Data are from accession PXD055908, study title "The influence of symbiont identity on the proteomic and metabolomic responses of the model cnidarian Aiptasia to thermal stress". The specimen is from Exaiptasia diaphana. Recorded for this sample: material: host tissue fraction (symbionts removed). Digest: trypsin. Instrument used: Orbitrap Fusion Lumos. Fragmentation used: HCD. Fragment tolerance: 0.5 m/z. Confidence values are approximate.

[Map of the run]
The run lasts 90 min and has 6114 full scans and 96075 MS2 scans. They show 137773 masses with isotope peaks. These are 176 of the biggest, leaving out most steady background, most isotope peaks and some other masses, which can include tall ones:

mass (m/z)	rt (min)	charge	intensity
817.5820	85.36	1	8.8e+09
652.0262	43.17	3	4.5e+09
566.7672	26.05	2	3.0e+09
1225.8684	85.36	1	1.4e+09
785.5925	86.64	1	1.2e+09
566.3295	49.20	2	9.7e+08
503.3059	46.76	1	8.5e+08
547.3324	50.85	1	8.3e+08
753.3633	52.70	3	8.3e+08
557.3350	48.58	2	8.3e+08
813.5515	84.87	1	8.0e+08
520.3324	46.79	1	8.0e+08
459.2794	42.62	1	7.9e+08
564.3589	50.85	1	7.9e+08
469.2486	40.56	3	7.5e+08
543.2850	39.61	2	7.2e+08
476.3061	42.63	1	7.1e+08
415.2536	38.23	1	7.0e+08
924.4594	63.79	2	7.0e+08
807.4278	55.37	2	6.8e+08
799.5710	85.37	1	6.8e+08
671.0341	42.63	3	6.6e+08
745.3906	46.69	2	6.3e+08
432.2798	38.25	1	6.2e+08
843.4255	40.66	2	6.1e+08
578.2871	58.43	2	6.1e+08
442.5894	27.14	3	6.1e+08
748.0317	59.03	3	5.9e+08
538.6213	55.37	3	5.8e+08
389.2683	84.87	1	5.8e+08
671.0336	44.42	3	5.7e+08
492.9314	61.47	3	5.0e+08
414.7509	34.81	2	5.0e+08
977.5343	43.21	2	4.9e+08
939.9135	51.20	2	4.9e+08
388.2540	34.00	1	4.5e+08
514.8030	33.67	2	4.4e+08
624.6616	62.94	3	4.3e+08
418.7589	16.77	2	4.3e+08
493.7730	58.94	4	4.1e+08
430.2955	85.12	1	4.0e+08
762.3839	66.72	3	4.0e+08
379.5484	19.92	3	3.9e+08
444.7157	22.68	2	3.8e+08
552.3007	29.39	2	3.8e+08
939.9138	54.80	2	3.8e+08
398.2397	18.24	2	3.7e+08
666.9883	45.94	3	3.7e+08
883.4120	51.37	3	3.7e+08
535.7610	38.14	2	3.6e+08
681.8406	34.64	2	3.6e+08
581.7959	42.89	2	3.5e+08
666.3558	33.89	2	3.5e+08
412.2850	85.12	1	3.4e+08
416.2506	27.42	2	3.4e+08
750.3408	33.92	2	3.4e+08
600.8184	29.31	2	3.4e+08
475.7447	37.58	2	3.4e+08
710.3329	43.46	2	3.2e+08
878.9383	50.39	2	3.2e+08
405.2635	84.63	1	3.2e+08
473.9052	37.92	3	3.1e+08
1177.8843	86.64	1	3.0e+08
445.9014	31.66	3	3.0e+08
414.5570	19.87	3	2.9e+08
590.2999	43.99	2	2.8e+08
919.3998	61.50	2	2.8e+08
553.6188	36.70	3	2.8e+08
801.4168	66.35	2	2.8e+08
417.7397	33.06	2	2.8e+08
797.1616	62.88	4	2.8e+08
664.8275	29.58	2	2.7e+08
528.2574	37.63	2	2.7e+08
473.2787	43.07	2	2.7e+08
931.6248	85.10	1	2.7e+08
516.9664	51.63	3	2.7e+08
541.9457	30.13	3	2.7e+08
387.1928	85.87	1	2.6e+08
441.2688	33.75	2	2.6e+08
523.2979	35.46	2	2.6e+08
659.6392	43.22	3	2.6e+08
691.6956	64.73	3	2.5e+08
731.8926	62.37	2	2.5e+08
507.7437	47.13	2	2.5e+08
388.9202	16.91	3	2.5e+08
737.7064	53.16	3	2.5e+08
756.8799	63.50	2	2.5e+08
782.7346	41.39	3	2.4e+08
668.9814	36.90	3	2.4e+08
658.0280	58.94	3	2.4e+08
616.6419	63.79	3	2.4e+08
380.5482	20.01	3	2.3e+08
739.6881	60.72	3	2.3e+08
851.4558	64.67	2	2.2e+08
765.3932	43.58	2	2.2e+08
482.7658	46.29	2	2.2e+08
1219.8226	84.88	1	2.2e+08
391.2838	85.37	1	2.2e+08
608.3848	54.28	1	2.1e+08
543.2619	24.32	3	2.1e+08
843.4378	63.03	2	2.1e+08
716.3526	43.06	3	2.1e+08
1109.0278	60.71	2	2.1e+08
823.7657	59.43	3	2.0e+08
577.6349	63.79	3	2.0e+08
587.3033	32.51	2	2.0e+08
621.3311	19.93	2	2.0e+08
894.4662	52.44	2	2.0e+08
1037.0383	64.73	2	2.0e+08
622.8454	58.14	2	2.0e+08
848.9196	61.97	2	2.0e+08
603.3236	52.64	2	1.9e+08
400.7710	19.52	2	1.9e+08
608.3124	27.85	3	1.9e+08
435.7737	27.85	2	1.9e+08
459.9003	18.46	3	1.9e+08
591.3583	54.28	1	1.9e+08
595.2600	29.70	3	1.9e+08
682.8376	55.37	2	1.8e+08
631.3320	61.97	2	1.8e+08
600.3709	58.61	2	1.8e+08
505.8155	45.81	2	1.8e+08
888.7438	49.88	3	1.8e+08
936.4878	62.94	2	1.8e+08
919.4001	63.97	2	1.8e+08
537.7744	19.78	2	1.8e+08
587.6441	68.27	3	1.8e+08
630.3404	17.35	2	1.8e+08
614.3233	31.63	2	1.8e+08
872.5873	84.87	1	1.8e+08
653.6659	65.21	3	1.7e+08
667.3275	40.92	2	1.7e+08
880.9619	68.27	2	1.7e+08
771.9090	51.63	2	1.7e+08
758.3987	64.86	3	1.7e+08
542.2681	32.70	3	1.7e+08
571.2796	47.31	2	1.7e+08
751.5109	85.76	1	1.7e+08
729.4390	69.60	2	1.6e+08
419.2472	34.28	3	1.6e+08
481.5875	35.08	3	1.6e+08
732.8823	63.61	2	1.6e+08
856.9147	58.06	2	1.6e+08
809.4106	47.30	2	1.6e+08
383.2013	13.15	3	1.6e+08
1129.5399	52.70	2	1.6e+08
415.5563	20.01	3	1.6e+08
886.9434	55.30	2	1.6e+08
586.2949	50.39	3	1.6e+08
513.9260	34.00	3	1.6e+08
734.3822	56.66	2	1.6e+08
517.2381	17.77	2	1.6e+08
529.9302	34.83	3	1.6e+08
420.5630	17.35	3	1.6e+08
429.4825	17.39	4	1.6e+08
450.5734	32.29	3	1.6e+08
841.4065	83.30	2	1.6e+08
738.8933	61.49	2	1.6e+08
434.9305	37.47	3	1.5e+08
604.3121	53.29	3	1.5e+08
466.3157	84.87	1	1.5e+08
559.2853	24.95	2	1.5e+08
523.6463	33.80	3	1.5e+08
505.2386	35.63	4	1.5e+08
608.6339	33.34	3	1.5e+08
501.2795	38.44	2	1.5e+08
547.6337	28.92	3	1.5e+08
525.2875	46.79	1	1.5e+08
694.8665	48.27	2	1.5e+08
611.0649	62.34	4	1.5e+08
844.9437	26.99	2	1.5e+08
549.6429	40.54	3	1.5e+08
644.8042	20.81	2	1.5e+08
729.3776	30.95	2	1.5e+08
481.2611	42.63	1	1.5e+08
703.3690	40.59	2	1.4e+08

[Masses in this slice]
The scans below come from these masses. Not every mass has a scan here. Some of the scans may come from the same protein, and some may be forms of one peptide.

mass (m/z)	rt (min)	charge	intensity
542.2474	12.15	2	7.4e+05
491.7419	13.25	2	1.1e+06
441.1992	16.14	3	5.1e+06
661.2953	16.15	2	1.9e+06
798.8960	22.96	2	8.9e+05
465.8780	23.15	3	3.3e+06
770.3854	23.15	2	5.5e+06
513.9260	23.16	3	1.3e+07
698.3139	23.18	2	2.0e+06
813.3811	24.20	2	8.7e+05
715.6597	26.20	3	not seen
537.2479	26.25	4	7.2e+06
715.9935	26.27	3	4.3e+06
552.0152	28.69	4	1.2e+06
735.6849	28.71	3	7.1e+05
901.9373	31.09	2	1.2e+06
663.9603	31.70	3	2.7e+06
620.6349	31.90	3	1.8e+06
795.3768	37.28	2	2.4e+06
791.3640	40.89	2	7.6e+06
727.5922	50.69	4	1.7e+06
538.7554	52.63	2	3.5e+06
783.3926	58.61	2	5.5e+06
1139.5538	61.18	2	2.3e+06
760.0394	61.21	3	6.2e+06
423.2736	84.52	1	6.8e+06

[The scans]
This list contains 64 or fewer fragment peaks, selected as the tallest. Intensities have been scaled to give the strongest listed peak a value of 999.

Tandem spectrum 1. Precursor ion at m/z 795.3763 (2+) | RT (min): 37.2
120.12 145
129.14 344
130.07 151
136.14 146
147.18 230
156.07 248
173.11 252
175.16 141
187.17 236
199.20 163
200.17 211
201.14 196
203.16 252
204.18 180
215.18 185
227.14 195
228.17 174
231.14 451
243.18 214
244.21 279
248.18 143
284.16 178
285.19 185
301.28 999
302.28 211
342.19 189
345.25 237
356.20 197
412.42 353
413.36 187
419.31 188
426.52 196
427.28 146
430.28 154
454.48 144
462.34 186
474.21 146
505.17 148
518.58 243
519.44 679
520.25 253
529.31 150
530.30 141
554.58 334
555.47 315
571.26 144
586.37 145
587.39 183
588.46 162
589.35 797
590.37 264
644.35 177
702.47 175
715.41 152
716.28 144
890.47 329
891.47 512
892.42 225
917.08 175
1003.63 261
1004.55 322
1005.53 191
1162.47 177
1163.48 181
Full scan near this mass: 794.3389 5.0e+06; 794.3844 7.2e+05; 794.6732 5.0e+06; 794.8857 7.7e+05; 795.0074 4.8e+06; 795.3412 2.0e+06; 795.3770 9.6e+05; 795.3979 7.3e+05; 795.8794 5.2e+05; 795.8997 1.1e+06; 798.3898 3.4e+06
Marked peaks: y1 +K at 147.18; y2 +G at 204.18; y3 +P at 301.28; y4 +E at 430.28; y5 +V at 529.31; y6 +D at 644.35; y8 +C[Carbamidomethyl]S at 891.47; y9 +L at 1004.55; b2 +TE at 231.14; b5 +INQ at 586.37; y1-H2O at 129.14; y2-NH3 at 187.17; a2 at 203.16; y8 M+1 at 892.42; y9 M+1 at 1005.53
Leading candidate: TEINQLC[Carbamidomethyl]SDVEPGK
Estimated confidence: 99%

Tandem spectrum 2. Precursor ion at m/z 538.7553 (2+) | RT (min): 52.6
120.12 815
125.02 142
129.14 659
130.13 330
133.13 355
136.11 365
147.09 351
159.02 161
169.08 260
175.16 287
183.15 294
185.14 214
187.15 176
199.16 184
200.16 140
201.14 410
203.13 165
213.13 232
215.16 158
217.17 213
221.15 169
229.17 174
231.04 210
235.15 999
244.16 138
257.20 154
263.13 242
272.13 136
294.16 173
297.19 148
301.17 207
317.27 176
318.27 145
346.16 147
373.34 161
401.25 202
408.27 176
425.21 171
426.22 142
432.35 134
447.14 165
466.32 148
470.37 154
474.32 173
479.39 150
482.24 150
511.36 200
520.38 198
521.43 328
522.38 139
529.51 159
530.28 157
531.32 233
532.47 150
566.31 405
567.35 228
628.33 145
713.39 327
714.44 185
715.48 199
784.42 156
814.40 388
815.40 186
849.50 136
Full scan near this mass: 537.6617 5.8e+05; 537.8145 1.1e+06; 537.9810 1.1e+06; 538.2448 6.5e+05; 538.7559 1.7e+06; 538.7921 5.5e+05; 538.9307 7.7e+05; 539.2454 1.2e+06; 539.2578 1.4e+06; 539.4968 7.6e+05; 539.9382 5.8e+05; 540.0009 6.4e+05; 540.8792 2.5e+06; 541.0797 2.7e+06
Marked peaks: y1 +K at 147.09; y2 +F at 294.16; y3 +N at 408.27; y4 +A at 479.39; y5 +S at 566.31; y6 +F at 713.39; y7 +T at 814.40; b2 +DF at 263.13; y1-H2O at 129.14; b3-H2O at 346.16; a2 at 235.15; imm. F at 120.12; y6 M+1 at 714.44; y7 M+1 at 815.40
Leading candidate: DFTFSANFK
Estimated confidence: 99%

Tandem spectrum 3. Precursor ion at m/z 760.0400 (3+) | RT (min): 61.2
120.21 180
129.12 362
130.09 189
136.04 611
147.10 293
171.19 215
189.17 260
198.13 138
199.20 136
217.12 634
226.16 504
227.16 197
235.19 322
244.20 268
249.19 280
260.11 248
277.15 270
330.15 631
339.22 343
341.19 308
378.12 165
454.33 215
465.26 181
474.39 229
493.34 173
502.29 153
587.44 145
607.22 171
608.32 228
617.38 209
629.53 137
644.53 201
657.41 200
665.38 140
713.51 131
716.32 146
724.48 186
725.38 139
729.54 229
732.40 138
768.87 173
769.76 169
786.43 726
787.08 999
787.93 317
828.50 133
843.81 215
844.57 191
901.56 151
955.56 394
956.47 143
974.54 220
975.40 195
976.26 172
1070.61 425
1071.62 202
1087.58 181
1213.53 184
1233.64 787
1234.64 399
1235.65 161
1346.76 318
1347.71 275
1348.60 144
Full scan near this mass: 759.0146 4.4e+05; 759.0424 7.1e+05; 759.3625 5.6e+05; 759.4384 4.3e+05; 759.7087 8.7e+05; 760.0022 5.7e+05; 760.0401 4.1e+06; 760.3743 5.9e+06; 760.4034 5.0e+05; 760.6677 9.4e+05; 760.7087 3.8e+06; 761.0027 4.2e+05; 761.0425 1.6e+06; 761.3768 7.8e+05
Marked peaks: y1 +K at 147.10; y2 +I at 260.11; y4 +DV at 474.39; y5 +L at 587.44; y6 +H at 724.48; y8 +AC[Carbamidomethyl] at 955.56; y9 +D at 1070.61; y10 +Y at 1233.64; y10++ at 617.38; y11 +L at 1346.76; y14++ +DPQ at 843.81; b2 +TD at 217.12; b3 +I at 330.15; b4 +Y at 493.34; y1-H2O at 129.12; y10-H2O++ at 608.32; b13-H2O++ at 768.87; a2 at 189.17; a4 at 465.26; y13++ or b7-H2O at 786.43; imm. Y at 136.04; y8 M+1 at 956.47; y9 M+1 at 1071.62; y10 M+1 at 1234.64; y11 M+1 at 1347.71
Leading candidate: TDIYVDPQLYDAC[Carbamidomethyl]HLDVIK
Estimated confidence: 99%

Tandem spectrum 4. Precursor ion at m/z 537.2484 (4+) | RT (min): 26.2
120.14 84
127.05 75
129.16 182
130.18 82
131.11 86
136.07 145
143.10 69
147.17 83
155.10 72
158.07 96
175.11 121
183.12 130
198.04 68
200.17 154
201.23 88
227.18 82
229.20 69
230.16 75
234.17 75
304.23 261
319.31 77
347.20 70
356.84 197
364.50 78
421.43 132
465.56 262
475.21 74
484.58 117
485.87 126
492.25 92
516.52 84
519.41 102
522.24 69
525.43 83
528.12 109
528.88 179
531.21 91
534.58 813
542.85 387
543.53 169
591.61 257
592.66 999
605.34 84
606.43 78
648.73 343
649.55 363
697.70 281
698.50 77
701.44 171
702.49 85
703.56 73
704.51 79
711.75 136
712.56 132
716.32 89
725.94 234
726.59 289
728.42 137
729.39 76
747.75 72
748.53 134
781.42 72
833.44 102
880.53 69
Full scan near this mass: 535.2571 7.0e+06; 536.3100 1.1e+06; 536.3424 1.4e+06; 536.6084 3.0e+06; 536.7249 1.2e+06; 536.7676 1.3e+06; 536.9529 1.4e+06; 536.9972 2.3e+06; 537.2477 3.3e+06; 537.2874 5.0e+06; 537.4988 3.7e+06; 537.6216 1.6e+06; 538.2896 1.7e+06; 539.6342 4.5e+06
Marked peaks: y1 +R at 175.11; y5 at 591.61; y6 +H at 728.42; y7++ +L at 421.43; y8++ +E at 485.87; y9+++ +P at 356.84; y11++ +LD at 648.73; y16+++ at 649.55; b2 +AQ at 200.17; b4 +YE at 492.25; y9++ or y4 at 534.58; imm. Y at 136.07; y6 M+1 at 729.39
Leading candidate: AQYENDELDPELHGAC[Carbamidomethyl]KR isolated at M+1
Estimated confidence: 99%

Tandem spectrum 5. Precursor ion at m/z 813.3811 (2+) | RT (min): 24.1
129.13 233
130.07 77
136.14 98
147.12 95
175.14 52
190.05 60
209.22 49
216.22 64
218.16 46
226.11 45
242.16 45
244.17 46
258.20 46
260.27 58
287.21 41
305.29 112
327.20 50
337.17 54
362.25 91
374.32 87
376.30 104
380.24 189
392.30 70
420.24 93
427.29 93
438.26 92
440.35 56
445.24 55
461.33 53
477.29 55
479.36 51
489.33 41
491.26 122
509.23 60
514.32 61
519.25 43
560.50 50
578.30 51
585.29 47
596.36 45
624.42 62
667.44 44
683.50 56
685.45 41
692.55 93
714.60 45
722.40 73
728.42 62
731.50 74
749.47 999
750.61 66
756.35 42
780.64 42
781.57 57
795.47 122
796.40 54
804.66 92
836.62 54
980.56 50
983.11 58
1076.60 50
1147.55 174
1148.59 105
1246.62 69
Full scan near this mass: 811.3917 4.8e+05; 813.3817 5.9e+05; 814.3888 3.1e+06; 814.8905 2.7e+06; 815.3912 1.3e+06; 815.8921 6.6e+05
Marked peaks: y1 +K at 147.12; y2 +I at 260.27; y3 +N at 374.32; y9 at 1076.60; y10 +A at 1147.55; y11 +V at 1246.62; y12++ +H at 692.55; b3 +ELH at 380.24; b4 +V at 479.36; y1-H2O at 129.13; y2-H2O at 242.16; b3-H2O at 362.25; b4-H2O at 461.33; p-H2O++ at 804.66; y10 M+1 at 1148.59
Leading candidate: ELHVAEEEEGENIK
Estimated confidence: 90%

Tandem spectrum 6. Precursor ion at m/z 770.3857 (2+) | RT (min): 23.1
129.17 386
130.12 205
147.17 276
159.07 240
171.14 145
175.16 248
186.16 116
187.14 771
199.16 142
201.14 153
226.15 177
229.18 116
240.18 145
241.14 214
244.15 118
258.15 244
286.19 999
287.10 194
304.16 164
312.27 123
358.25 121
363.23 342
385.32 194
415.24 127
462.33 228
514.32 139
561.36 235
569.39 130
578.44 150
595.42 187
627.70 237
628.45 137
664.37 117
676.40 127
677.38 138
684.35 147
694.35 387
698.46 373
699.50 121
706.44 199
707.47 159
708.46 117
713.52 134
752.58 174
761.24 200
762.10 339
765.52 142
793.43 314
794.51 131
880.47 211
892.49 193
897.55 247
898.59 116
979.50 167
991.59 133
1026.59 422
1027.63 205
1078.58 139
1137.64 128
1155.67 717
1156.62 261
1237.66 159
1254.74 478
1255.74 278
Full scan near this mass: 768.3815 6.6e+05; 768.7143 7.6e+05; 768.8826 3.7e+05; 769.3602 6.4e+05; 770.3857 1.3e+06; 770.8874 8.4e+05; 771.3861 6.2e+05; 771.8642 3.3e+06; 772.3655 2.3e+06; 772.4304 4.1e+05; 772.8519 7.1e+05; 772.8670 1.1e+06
Marked peaks: y1 +K at 147.17; y3 +SE at 363.23; y4 +V at 462.33; y5 +V at 561.36; y6 +H at 698.46; y8 +QA at 897.55; y9 +E at 1026.59; y10 +E at 1155.67; y10++ at 578.44; y11 +V at 1254.74; y12++ +V at 677.38; b2 +DA at 187.14; b3 +V at 286.19; b4 +V at 385.32; b5 +E at 514.32; b9 at 979.50; b10 +V at 1078.58; y1-H2O at 129.17; y8-NH3 at 880.47; y10-H2O at 1137.64; y11-NH3 at 1237.66; a2 at 159.07; a3 or y2-H2O at 258.15; y6 M+1 at 699.50; y8 M+1 at 898.59; y9 M+1 at 1027.63; y10 M+1 at 1156.62; y11 M+1 at 1255.74
Leading candidate: DAVVEEQAHVVSEK
Estimated confidence: 99%

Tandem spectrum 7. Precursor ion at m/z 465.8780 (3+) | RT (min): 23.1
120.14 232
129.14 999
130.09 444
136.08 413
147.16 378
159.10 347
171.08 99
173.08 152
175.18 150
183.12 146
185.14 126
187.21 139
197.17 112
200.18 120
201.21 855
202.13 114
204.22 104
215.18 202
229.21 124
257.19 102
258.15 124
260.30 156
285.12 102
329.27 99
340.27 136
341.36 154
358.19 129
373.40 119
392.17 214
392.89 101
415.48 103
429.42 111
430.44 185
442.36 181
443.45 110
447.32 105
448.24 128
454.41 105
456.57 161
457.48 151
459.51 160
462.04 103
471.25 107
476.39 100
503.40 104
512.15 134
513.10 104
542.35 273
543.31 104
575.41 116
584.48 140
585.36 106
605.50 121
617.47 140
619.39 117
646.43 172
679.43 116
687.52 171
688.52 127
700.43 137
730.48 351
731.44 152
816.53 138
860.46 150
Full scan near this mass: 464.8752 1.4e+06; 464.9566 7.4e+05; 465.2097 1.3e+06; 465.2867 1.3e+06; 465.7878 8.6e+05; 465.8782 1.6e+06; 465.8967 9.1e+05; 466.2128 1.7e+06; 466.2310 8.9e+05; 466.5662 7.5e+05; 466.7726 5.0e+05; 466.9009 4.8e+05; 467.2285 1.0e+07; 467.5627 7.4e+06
Marked peaks: y1 +K at 147.16; y4 +SIE at 476.39; y6 +SH at 700.43; y7 +C[Carbamidomethyl] at 860.46; y8++ +Y at 512.15; y10++ +GS at 584.48; b2 +DL at 229.21; b7++ at 392.17; y1-H2O at 129.14; a2 at 201.21; a3 or y2-H2O at 258.15; imm. Y at 136.08
Leading candidate: DLGSYC[Carbamidomethyl]SHSIEK
Estimated confidence: 90%

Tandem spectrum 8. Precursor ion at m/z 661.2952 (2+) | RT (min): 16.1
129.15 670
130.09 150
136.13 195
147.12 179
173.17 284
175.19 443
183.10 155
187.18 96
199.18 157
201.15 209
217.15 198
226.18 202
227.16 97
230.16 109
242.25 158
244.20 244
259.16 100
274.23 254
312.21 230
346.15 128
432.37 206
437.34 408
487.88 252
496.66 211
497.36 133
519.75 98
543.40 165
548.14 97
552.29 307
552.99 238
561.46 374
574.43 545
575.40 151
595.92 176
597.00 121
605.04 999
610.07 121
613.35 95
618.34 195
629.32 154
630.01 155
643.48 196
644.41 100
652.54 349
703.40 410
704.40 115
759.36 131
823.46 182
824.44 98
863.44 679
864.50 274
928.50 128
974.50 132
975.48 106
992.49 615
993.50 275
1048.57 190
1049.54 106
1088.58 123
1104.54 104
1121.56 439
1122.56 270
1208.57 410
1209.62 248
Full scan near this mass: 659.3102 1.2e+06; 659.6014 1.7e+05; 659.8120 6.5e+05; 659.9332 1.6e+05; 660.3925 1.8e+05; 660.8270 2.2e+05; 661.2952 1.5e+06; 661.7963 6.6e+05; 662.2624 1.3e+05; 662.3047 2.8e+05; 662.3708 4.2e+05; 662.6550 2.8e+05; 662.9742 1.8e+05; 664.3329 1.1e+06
Marked peaks: y1 +R at 175.19; y2 +V at 274.23; y3 +Y at 437.34; y4 +H at 574.43; y5 +E at 703.40; y6 +C[Carbamidomethyl] at 863.44; y6++ at 432.37; y7 +E at 992.49; y8 +E at 1121.56; y8++ at 561.46; y9 +S at 1208.57; y9++ at 605.04; b2 +LS at 201.15; b8 at 1048.57; y7-H2O at 974.50; y8-NH3 at 1104.54; b2-H2O at 183.10; b3-H2O at 312.21; a2 at 173.17; p-H2O++ at 652.54; imm. Y at 136.13; y4 M+1 at 575.40; y5 M+1 at 704.40; y6 M+1 at 864.50; y7 M+1 at 993.50; b8 M+1 at 1049.54; y8 M+1 at 1122.56; y9 M+1 at 1209.62
Leading candidate: LSEEC[Carbamidomethyl]EHYVR
Estimated confidence: 99%

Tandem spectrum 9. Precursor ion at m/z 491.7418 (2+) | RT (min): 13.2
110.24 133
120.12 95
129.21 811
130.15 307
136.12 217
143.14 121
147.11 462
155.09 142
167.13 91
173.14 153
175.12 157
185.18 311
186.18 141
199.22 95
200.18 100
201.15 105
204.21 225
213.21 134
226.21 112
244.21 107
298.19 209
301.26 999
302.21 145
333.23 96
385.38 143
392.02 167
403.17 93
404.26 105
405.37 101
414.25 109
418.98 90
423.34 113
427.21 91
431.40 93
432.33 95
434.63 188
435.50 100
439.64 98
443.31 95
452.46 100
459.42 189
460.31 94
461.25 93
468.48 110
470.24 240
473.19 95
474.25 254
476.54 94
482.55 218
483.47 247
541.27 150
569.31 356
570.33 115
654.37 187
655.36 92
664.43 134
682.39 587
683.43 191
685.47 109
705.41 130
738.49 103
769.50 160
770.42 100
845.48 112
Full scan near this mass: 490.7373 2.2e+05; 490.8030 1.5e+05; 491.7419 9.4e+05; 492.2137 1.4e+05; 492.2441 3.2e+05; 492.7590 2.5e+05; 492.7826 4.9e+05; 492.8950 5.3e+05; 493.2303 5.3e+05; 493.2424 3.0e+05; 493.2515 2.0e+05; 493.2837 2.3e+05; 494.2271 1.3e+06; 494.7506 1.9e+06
Marked peaks: y1 +K at 147.11; y2 +G at 204.21; y3 +P at 301.26; y7 at 685.47; y8 +C[Carbamidomethyl] at 845.48; y8++ at 423.34; b2 +HC[Carbamidomethyl] at 298.19; b4 +GD at 470.24; b5 +V at 569.31; b6 +L at 682.39; y1-H2O at 129.21; y4 or y8-H2O++ at 414.25; b5 M+1 at 570.33; b6 M+1 at 683.43
Leading candidate: HC[Carbamidomethyl]GDVLPGK
Estimated confidence: 99%

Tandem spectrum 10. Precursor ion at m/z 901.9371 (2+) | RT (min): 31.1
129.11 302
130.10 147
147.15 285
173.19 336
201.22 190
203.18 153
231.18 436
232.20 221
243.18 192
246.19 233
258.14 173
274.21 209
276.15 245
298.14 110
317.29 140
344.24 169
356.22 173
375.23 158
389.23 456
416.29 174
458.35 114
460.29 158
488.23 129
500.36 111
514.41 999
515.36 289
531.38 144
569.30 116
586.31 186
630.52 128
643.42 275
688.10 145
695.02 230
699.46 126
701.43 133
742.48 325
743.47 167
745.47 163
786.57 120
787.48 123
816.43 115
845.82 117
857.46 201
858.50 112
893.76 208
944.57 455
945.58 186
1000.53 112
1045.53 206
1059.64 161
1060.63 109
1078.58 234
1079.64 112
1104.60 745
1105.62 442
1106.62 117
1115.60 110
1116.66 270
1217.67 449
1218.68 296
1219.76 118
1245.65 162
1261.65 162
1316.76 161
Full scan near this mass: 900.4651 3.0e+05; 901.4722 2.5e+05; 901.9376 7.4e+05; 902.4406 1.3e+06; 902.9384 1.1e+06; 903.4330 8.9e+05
Compared with scan 1, the neutral mass is about 213.12 Da heavier. Recurring here: scan 1's b2 and b5. Shifted by that mass: that scan's y3 to 514.41 (y5 here), y4 to 643.42 (y6 here), y5 to 742.48 (y7 here), y6 to 857.46 (y8 here), y8 to 1104.60 (y10 here).
Marked peaks: y2 +GR at 232.20; y5 +PGK at 514.41; y6 +E at 643.42; y7 +V at 742.48; y8 +D at 857.46; y9 +S at 944.57; y10 +C[Carbamidomethyl] at 1104.60; y11 +L at 1217.67; b2 +TE at 231.18; b3 +I at 344.24; b4 +N at 458.35; b5 +Q at 586.31; b6 +L at 699.46; b5-NH3 at 569.30; a2 at 203.18; a11 at 1261.65; y5 M+1 at 515.36; y7 M+1 at 743.47; y8 M+1 at 858.50; y9 M+1 at 945.58; y10 M+1 at 1105.62; y11 M+1 at 1218.68
Leading candidate: TEINQLC[Carbamidomethyl]SDVEPGKGR
Estimated confidence: 99%

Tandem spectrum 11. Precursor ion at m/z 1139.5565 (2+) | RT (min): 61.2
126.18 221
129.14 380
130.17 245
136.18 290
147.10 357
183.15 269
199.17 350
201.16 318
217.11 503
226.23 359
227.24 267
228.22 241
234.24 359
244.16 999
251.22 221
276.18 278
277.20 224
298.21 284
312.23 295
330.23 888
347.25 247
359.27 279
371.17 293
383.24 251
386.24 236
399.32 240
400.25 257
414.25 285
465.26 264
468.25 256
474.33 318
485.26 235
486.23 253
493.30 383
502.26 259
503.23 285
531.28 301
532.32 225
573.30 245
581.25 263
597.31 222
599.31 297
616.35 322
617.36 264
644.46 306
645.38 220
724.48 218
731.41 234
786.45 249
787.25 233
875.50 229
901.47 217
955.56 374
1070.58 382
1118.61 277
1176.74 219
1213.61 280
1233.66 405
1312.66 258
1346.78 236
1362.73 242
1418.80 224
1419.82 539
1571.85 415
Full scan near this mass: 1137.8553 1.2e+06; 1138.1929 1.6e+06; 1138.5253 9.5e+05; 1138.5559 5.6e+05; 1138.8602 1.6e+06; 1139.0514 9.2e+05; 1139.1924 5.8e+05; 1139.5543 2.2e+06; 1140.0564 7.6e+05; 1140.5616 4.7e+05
Same neutral mass as scan 3, at another charge and at about the same time. The peaks in common include that scan's b4, y1, y4, y6, y8, y9, y10 and y11.
Marked peaks: y1 +K at 147.10; y3 +VI at 359.27; y4 +D at 474.33; y6 +HL at 724.48; y8 +AC[Carbamidomethyl] at 955.56; y9 +D at 1070.58; y10 +Y at 1233.66; y11 +L at 1346.78; y13 +PQ at 1571.85; b2 +TD at 217.11; b3 +I at 330.23; b4 +Y at 493.30; y1-H2O at 129.14; b2-H2O at 199.17; b3-H2O at 312.23; b7-H2O at 786.45; a4 at 465.26; imm. Y at 136.18
Leading candidate: TDIYVDPQLYDAC[Carbamidomethyl]HLDVIK
Estimated confidence: 99%

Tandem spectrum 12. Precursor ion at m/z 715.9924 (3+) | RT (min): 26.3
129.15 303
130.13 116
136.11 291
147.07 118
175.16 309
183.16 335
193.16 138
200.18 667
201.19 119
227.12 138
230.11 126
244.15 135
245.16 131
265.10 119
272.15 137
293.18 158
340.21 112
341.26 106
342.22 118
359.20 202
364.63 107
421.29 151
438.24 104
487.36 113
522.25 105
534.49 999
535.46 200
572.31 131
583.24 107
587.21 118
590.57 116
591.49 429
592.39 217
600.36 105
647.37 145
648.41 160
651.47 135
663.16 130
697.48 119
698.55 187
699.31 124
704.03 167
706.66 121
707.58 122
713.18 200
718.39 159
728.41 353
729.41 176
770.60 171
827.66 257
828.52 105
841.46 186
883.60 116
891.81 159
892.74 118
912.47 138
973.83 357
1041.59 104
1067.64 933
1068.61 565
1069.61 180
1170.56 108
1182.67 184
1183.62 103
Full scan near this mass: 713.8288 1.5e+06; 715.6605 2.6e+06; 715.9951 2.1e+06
Marked peaks: y1 +R at 175.16; y5 at 591.49; y6 +H at 728.41; y7 +L at 841.46; y7++ at 421.29; y9 +PE at 1067.64; y10 +D at 1182.67; y11++ +L at 648.41; y12++ +E at 713.18; y13++ +D at 770.60; y14++ +N at 827.66; y16++ +YE at 973.83; b2 +AQ at 200.18; y12-H2O++ at 704.03; b2-NH3 at 183.16; y9++ or y4 at 534.49; imm. Y at 136.11; y5 M+1 at 592.39; y6 M+1 at 729.41; y9 M+1 at 1068.61; y10 M+1 at 1183.62
Leading candidate: AQYENDELDPELHGAC[Carbamidomethyl]KR isolated at M+1
Estimated confidence: 98%

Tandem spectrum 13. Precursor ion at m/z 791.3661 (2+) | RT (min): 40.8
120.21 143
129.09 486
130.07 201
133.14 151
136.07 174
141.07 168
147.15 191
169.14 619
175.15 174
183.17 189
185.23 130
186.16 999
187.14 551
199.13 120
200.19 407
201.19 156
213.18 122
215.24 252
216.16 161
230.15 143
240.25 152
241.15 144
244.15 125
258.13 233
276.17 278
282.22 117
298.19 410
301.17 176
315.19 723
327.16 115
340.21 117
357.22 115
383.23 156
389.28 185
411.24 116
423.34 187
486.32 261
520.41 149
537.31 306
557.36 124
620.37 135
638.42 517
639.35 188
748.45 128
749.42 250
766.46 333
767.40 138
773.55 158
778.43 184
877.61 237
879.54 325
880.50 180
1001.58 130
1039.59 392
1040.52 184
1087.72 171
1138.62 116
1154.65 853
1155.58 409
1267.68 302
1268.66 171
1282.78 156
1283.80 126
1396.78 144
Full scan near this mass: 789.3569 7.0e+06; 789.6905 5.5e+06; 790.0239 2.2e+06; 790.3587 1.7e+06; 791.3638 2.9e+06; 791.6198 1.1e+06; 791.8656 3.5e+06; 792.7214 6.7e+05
Marked peaks: y1 +K at 147.15; y2 +E at 276.17; y3 +F at 423.34; y4 +N at 537.31; y5 +T at 638.42; y6 +Q at 766.46; y7 +L at 879.54; y8 +C[Carbamidomethyl] at 1039.59; y9 +D at 1154.65; y10 +I at 1267.68; y11 +E at 1396.78; b2 +GQ at 186.16; b3 +E at 315.19; y1-H2O at 129.09; y2-H2O at 258.13; y5-H2O at 620.37; y6-H2O at 748.45; y6-NH3 at 749.42; b2-NH3 at 169.14; b3-NH3 at 298.19; b4-NH3 at 411.24; y8++ or y4-NH3 at 520.41; imm. F at 120.21; y5 M+1 at 639.35; y6 M+1 at 767.40; y7 M+1 at 880.50; y8 M+1 at 1040.52; y9 M+1 at 1155.58; y10 M+1 at 1268.66
Leading candidate: GQEIDC[Carbamidomethyl]LQTNFEK
Estimated confidence: 99%

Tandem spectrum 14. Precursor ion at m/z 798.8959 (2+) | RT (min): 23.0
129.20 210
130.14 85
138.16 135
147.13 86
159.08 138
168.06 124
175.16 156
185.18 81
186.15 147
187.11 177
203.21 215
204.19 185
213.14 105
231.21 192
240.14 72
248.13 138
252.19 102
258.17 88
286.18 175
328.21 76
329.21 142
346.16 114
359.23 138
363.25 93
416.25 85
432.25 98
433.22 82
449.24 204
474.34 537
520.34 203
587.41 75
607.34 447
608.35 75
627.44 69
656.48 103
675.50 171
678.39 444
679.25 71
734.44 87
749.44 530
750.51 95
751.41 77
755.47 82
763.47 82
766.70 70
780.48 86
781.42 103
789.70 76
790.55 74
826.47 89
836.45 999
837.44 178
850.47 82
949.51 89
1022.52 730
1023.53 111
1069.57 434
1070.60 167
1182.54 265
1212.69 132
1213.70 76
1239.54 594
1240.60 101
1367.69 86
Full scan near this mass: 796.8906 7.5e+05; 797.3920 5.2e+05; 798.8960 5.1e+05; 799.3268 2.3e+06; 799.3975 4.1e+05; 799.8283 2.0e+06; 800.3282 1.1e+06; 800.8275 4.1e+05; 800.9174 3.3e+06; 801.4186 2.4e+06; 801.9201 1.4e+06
Marked peaks: y1 +K at 147.13; y3 +SE at 363.25; y6 +H[Carbamidomethyl]VV at 755.47; y7 +A at 826.47; y10 +EEQ at 1212.69; y11++ +V at 656.48; b2 +DA at 187.11; b3 +V at 286.18; y1-H2O at 129.20; y3-NH3 at 346.16; a2 at 159.08; a3 or y2-H2O at 258.17; p-H2O++ at 789.70; y10 M+1 at 1213.70
Leading candidate: DAVVEEQAH[Carbamidomethyl]VVSEK
Estimated confidence: 35%
Next best: anything else 65%

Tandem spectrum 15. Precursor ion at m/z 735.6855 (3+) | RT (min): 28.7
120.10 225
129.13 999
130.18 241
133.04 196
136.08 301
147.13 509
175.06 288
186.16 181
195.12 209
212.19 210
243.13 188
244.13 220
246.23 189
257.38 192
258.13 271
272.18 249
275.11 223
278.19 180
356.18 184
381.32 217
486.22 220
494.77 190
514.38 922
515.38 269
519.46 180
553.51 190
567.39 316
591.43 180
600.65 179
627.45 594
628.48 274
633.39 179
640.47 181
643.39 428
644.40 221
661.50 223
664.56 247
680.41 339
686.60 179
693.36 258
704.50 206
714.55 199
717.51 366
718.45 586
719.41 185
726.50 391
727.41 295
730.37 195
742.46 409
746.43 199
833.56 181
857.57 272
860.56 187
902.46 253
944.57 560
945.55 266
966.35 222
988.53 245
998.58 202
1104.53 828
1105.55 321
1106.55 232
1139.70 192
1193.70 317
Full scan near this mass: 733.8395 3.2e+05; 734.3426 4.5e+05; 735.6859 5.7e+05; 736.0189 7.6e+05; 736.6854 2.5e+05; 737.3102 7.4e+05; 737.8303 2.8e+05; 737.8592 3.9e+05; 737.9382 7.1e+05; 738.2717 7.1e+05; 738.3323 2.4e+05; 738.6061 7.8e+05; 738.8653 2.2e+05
Compared with scan 10, this peptide measures about 402.18 Da heavier. Shared peaks include that scan's y5, y6, y7, y8, y9 and y10. Moved by the same mass: scan 10's b2 to 633.39 (b5 here), b3 to 746.43 (b6 here), b4 to 860.56 (b7 here), b5 to 988.53 (b8 here).
Marked peaks: y1 +R at 175.06; y5 at 514.38; y6 +E at 643.39; y7 +V at 742.46; y8 +D at 857.57; y9 +S at 944.57; y10 +C[Carbamidomethyl] at 1104.53; y13++ +NQL at 730.37; y17++ at 966.35; b2 +NC[Carbamidomethyl] at 275.11; b5 +KTE at 633.39; b6 +I at 746.43; b7 +N at 860.56; b8 +Q at 988.53; b8++ at 494.77; y12-H2O++ at 664.56; b2-NH3 at 258.13; b4-H2O at 486.22; y5 M+1 at 515.38; y6 M+1 at 644.40; y9 M+1 at 945.55; y10 M+1 at 1105.55
Leading candidate: NC[Carbamidomethyl]KTEINQLC[Carbamidomethyl]SDVEPGKGR
Estimated confidence: 99%

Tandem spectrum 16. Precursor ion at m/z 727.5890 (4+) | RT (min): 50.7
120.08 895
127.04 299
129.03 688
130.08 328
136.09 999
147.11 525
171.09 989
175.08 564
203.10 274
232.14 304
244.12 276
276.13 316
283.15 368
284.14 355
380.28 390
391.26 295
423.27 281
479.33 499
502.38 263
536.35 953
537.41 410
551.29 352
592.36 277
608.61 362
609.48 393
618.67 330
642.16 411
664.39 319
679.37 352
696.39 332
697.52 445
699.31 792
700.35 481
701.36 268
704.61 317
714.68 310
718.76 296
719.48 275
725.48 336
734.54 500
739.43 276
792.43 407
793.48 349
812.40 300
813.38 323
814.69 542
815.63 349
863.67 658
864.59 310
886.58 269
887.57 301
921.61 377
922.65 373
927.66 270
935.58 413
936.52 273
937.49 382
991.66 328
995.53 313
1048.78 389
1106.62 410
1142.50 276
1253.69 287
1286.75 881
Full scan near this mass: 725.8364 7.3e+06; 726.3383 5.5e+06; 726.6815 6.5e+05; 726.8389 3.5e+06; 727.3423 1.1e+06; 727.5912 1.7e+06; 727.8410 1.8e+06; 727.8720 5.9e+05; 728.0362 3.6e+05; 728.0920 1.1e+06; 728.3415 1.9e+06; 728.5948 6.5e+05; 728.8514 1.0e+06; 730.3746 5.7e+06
Marked peaks: y1 +K at 147.11; y5 at 536.35; y6 +Y at 699.31; y7 +L at 812.40; y16++ at 921.61; b3 +ELH at 380.28; b6 +VAE at 679.37; b8 +EE at 937.49; b16++ at 935.58; b18++ +PE at 1048.78; y3-NH3 at 391.26; y4 or b4 at 479.33; imm. F at 120.08; imm. Y at 136.09; y5 M+1 at 537.41
Leading candidate: ELHVAEEEEGENIKFDPELYGAC[Carbamidomethyl]TK
Estimated confidence: 98%

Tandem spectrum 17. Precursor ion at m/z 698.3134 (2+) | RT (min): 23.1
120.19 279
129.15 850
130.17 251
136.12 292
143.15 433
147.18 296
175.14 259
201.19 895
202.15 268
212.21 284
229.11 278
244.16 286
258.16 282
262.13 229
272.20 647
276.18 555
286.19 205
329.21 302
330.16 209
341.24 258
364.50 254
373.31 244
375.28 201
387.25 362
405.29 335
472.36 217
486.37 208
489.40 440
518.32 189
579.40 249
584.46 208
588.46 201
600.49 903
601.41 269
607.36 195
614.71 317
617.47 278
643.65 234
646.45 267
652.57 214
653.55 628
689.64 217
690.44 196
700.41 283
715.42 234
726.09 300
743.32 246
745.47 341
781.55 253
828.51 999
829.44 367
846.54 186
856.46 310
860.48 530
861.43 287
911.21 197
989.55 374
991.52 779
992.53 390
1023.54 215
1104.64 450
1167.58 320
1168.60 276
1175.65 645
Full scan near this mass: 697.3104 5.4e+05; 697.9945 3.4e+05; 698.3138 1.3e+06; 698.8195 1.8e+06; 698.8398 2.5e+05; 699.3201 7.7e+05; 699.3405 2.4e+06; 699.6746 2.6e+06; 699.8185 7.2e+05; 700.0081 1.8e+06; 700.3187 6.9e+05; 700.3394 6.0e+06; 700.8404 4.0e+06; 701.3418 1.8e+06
Same neutral mass as scan 7, at another charge and at about the same time. Recurring here: scan 7's b2, y1, y6, y7 and y10++.
Marked peaks: y1 +K at 147.18; y2 +E at 276.18; y6 at 700.41; y7 +C[Carbamidomethyl] at 860.48; y8 +Y at 1023.54; y10 +GS at 1167.58; y10++ at 584.46; b2 +DL at 229.11; b3 +G at 286.19; b4 +S at 373.31; y1-H2O at 129.15; b5-H2O at 518.32; a2 at 201.19; a3 or y2-H2O at 258.16; p-H2O++ at 689.64; imm. Y at 136.12; y7 M+1 at 861.43; y10 M+1 at 1168.60
Leading candidate: DLGSYC[Carbamidomethyl]SHSIEK
Estimated confidence: 95%

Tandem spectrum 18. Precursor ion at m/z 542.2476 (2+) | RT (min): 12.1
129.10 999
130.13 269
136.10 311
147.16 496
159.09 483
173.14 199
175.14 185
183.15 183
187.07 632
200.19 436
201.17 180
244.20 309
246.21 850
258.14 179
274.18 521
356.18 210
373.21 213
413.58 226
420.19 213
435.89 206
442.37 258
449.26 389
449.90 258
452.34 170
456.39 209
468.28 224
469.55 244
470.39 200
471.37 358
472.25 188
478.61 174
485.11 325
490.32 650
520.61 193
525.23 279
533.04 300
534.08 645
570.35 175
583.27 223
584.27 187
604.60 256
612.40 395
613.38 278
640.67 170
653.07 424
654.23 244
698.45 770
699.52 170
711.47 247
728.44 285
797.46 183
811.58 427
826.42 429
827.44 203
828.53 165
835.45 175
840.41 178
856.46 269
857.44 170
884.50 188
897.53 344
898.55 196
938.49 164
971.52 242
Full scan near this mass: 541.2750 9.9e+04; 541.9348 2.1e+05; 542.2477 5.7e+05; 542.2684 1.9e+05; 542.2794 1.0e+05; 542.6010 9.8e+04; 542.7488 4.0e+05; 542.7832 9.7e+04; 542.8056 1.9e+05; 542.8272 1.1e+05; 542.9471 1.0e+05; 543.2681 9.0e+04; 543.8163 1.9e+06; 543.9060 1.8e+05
Marked peaks: y1 +K at 147.16; y2 +P at 244.20; y4 +HA at 452.34; y5 +C[Carbamidomethyl] at 612.40; y6 +V at 711.47; y7 +D at 826.42; y8 +A at 897.53; y8++ at 449.26; y9++ +A at 485.11; b2 +DA at 187.07; b3 +A at 258.14; b4 +D at 373.21; b8 at 840.41; y1-H2O at 129.10; a2 at 159.09; y6++ or b4-NH3 at 356.18; p-H2O++ at 533.04; y7 M+1 at 827.44; y8 M+1 at 898.55
Leading candidate: DAADVC[Carbamidomethyl]HAPK
Estimated confidence: 99%

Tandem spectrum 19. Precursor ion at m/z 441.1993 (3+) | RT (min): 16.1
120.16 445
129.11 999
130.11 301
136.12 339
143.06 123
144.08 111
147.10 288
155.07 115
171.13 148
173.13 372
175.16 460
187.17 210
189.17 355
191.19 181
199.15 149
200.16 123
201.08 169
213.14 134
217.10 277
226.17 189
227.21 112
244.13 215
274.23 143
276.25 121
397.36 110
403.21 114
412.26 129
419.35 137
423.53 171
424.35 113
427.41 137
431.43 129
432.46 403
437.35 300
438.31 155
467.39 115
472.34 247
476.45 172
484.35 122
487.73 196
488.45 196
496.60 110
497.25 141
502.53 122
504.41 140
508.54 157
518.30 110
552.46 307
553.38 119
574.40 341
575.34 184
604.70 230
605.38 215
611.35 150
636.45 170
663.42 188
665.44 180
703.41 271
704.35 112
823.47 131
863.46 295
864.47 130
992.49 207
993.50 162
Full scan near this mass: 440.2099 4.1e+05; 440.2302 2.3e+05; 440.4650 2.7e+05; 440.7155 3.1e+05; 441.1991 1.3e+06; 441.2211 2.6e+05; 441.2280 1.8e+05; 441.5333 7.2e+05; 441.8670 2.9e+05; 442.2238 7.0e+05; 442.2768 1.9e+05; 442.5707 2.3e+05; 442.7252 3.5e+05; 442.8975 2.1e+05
The same neutral mass as scan 8, at another charge and at about the same time. Recurring here: scan 8's y1, y2, y3, y4, y5, y6, y6++ and y7.
Marked peaks: y1 +R at 175.16; y2 +V at 274.23; y3 +Y at 437.35; y4 +H at 574.40; y5 +E at 703.41; y6 +C[Carbamidomethyl] at 863.46; y6++ at 432.46; y7 +E at 992.49; y3-H2O at 419.35; y8-H2O++ at 552.46; a2 at 173.13; imm. Y at 136.12; y5 M+1 at 704.35; y6 M+1 at 864.47; y7 M+1 at 993.50
Leading candidate: LSEEC[Carbamidomethyl]EHYVR
Estimated confidence: 99%

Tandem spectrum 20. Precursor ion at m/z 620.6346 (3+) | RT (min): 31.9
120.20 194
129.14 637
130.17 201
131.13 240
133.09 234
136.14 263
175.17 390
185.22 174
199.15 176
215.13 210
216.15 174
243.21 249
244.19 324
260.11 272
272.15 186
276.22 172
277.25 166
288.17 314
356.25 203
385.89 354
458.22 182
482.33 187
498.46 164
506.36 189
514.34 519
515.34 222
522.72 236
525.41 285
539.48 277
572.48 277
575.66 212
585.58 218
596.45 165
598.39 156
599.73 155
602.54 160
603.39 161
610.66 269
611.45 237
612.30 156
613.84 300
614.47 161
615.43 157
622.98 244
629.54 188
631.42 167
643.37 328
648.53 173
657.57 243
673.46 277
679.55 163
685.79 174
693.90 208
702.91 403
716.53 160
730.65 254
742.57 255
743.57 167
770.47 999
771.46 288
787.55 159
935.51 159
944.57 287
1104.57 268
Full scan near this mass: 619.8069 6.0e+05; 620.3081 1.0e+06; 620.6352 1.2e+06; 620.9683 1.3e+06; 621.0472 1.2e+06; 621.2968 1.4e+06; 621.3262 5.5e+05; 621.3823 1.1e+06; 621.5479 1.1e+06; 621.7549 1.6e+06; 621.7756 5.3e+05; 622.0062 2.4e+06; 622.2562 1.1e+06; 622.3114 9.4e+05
Against scan 10, the neutral mass is about 57.02 Da heavier. The peaks in common include scan 10's y5, y9 and y10. Moved by the same mass: that scan's b2 to 288.17.
Marked peaks: y1 +R at 175.17; y5 at 514.34; y9 at 944.57; y10 +C[Carbamidomethyl] at 1104.57; y12++ +QL at 673.46; y13++ +N at 730.65; b2 +[Carbamidomethyl]-TE at 288.17; y2-NH3 at 215.13; a1 at 131.13; a2 at 260.11; y6 or b5 at 643.37
Leading candidate: [Carbamidomethyl]-TEINQLC[Carbamidomethyl]SDVEPGKGR
Estimated confidence: 55%
Next best: TE[Carbamidomethyl]INQLC[Carbamidomethyl]SDVEPGKGR 15%; anything else 30%
Too few site-determining ions to place the modification firmly.

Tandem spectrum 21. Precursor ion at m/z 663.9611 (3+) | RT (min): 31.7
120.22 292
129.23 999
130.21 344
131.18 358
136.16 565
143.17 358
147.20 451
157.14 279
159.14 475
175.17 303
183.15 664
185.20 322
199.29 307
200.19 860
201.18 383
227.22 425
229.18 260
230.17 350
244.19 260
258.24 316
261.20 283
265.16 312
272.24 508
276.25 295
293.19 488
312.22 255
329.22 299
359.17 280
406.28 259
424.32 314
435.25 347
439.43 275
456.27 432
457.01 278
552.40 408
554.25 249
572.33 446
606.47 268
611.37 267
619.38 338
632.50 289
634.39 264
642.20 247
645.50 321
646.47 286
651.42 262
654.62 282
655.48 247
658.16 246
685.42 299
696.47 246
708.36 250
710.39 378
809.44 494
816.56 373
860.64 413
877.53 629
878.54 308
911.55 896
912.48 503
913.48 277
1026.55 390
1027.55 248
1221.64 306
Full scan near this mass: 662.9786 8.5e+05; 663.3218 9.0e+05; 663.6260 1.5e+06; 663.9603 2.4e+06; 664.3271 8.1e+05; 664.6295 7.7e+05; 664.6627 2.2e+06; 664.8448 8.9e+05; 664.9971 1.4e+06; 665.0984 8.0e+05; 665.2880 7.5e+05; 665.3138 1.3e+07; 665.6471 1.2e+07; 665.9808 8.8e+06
Marked peaks: y1 +K at 147.20; y4 +GAC[Carbamidomethyl] at 435.25; y5 +H at 572.33; y6 +L at 685.42; y8 +PE at 911.55; y8++ at 456.27; y9 +D at 1026.55; b2 +AQ at 200.19; b5 +YEN at 606.47; y5-H2O at 554.25; b2-NH3 at 183.15; imm. Y at 136.16; y8 M+1 at 912.48; y9 M+1 at 1027.55
Leading candidate: AQYENDELDPELHGAC[Carbamidomethyl]K isolated at M+1
Estimated confidence: 98%

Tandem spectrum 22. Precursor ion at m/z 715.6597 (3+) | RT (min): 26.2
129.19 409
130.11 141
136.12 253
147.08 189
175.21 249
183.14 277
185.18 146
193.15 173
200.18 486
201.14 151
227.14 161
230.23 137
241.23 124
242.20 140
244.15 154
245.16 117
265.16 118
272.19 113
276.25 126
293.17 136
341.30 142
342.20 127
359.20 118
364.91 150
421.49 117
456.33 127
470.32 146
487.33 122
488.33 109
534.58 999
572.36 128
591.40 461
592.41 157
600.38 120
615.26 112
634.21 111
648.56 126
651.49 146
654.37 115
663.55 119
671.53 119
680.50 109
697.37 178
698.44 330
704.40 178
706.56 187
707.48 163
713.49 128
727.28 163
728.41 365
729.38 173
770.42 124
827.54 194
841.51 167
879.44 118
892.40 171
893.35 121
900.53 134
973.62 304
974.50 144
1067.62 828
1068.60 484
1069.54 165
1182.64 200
Marked peaks: y1 +R at 175.21; y5 at 591.40; y6 +H at 728.41; y6++ at 364.91; y7 +L at 841.51; y7++ at 421.49; y9 +PE at 1067.62; y9++ at 534.58; y10 +D at 1182.64; y11++ +L at 648.56; y13++ +DE at 770.42; y14++ +N at 827.54; y16++ +YE at 973.62; b2 +AQ at 200.18; b2-NH3 at 183.14; imm. Y at 136.12; y5 M+1 at 592.41; y6 M+1 at 729.38; y9 M+1 at 1068.60
Leading candidate: AQYENDELDPELHGAC[Carbamidomethyl]KR
Estimated confidence: 99%

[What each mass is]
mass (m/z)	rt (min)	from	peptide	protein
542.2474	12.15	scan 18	DAADVC[Carbamidomethyl]HAPK	Golgi apparatus protein 1 (A0A913YS66)
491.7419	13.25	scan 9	HC[Carbamidomethyl]GDVLPGK	Golgi apparatus protein 1 (A0A913YS66)
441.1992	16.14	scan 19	LSEEC[Carbamidomethyl]EHYVR	Golgi apparatus protein 1 (A0A913YS66)
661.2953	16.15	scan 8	LSEEC[Carbamidomethyl]EHYVR	Golgi apparatus protein 1 (A0A913YS66)
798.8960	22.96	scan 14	DAVVEEQAH[Carbamidomethyl]VVSEK (only a guess)	Golgi apparatus protein 1 (A0A913YS66), if the peptide is right
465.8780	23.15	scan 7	DLGSYC[Carbamidomethyl]SHSIEK	Golgi apparatus protein 1 (A0A913YS66)
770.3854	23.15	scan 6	DAVVEEQAHVVSEK	Golgi apparatus protein 1 (A0A913YS66)
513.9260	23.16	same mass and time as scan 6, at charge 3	DAVVEEQAHVVSEK	Golgi apparatus protein 1 (A0A913YS66)
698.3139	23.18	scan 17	DLGSYC[Carbamidomethyl]SHSIEK	Golgi apparatus protein 1 (A0A913YS66)
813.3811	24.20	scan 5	ELHVAEEEEGENIK	Golgi apparatus protein 1 (A0A913YS66)
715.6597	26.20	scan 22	AQYENDELDPELHGAC[Carbamidomethyl]KR	Golgi apparatus protein 1 (A0A913YS66)
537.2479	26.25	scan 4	AQYENDELDPELHGAC[Carbamidomethyl]KR isolated at M+1	Golgi apparatus protein 1 (A0A913YS66)
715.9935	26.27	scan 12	AQYENDELDPELHGAC[Carbamidomethyl]KR isolated at M+1	Golgi apparatus protein 1 (A0A913YS66)
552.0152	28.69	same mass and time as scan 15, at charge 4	NC[Carbamidomethyl]KTEINQLC[Carbamidomethyl]SDVEPGKGR	Golgi apparatus protein 1 (A0A913YS66)
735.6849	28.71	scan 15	NC[Carbamidomethyl]KTEINQLC[Carbamidomethyl]SDVEPGKGR	Golgi apparatus protein 1 (A0A913YS66)
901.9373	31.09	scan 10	TEINQLC[Carbamidomethyl]SDVEPGKGR	Golgi apparatus protein 1 (A0A913YS66)
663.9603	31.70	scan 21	AQYENDELDPELHGAC[Carbamidomethyl]K isolated at M+1	Golgi apparatus protein 1 (A0A913YS66)
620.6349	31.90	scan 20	[Carbamidomethyl]-TEINQLC[Carbamidomethyl]SDVEPGKGR (uncertain)	Golgi apparatus protein 1 (A0A913YS66), if the peptide is right
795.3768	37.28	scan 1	TEINQLC[Carbamidomethyl]SDVEPGK	Golgi apparatus protein 1 (A0A913YS66)
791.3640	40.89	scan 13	GQEIDC[Carbamidomethyl]LQTNFEK	Golgi apparatus protein 1 (A0A913YS66)
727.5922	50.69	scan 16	ELHVAEEEEGENIKFDPELYGAC[Carbamidomethyl]TK	Golgi apparatus protein 1 (A0A913YS66)
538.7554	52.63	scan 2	DFTFSANFK	Golgi apparatus protein 1 (A0A913YS66)
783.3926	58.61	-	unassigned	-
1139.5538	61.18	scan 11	TDIYVDPQLYDAC[Carbamidomethyl]HLDVIK	Golgi apparatus protein 1 (A0A913YS66)
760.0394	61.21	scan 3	TDIYVDPQLYDAC[Carbamidomethyl]HLDVIK	Golgi apparatus protein 1 (A0A913YS66)
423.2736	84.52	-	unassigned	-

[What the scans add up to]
- Scans 1, 2, 3, 4, 5, 6, 7, 8, 9, 10, 11, 12, 13, 15, 16, 17, 18, 19, 21 and 22: 15 peptides of Golgi apparatus protein 1 (A0A913YS66). These scans cover residues 522-531, 590-614, 753-761, 791-804, 808-832, 931-948, 976-985, 1004-1022 and 1053-1080 of its 1172 residues. Scans 14 and 20 may belong here too.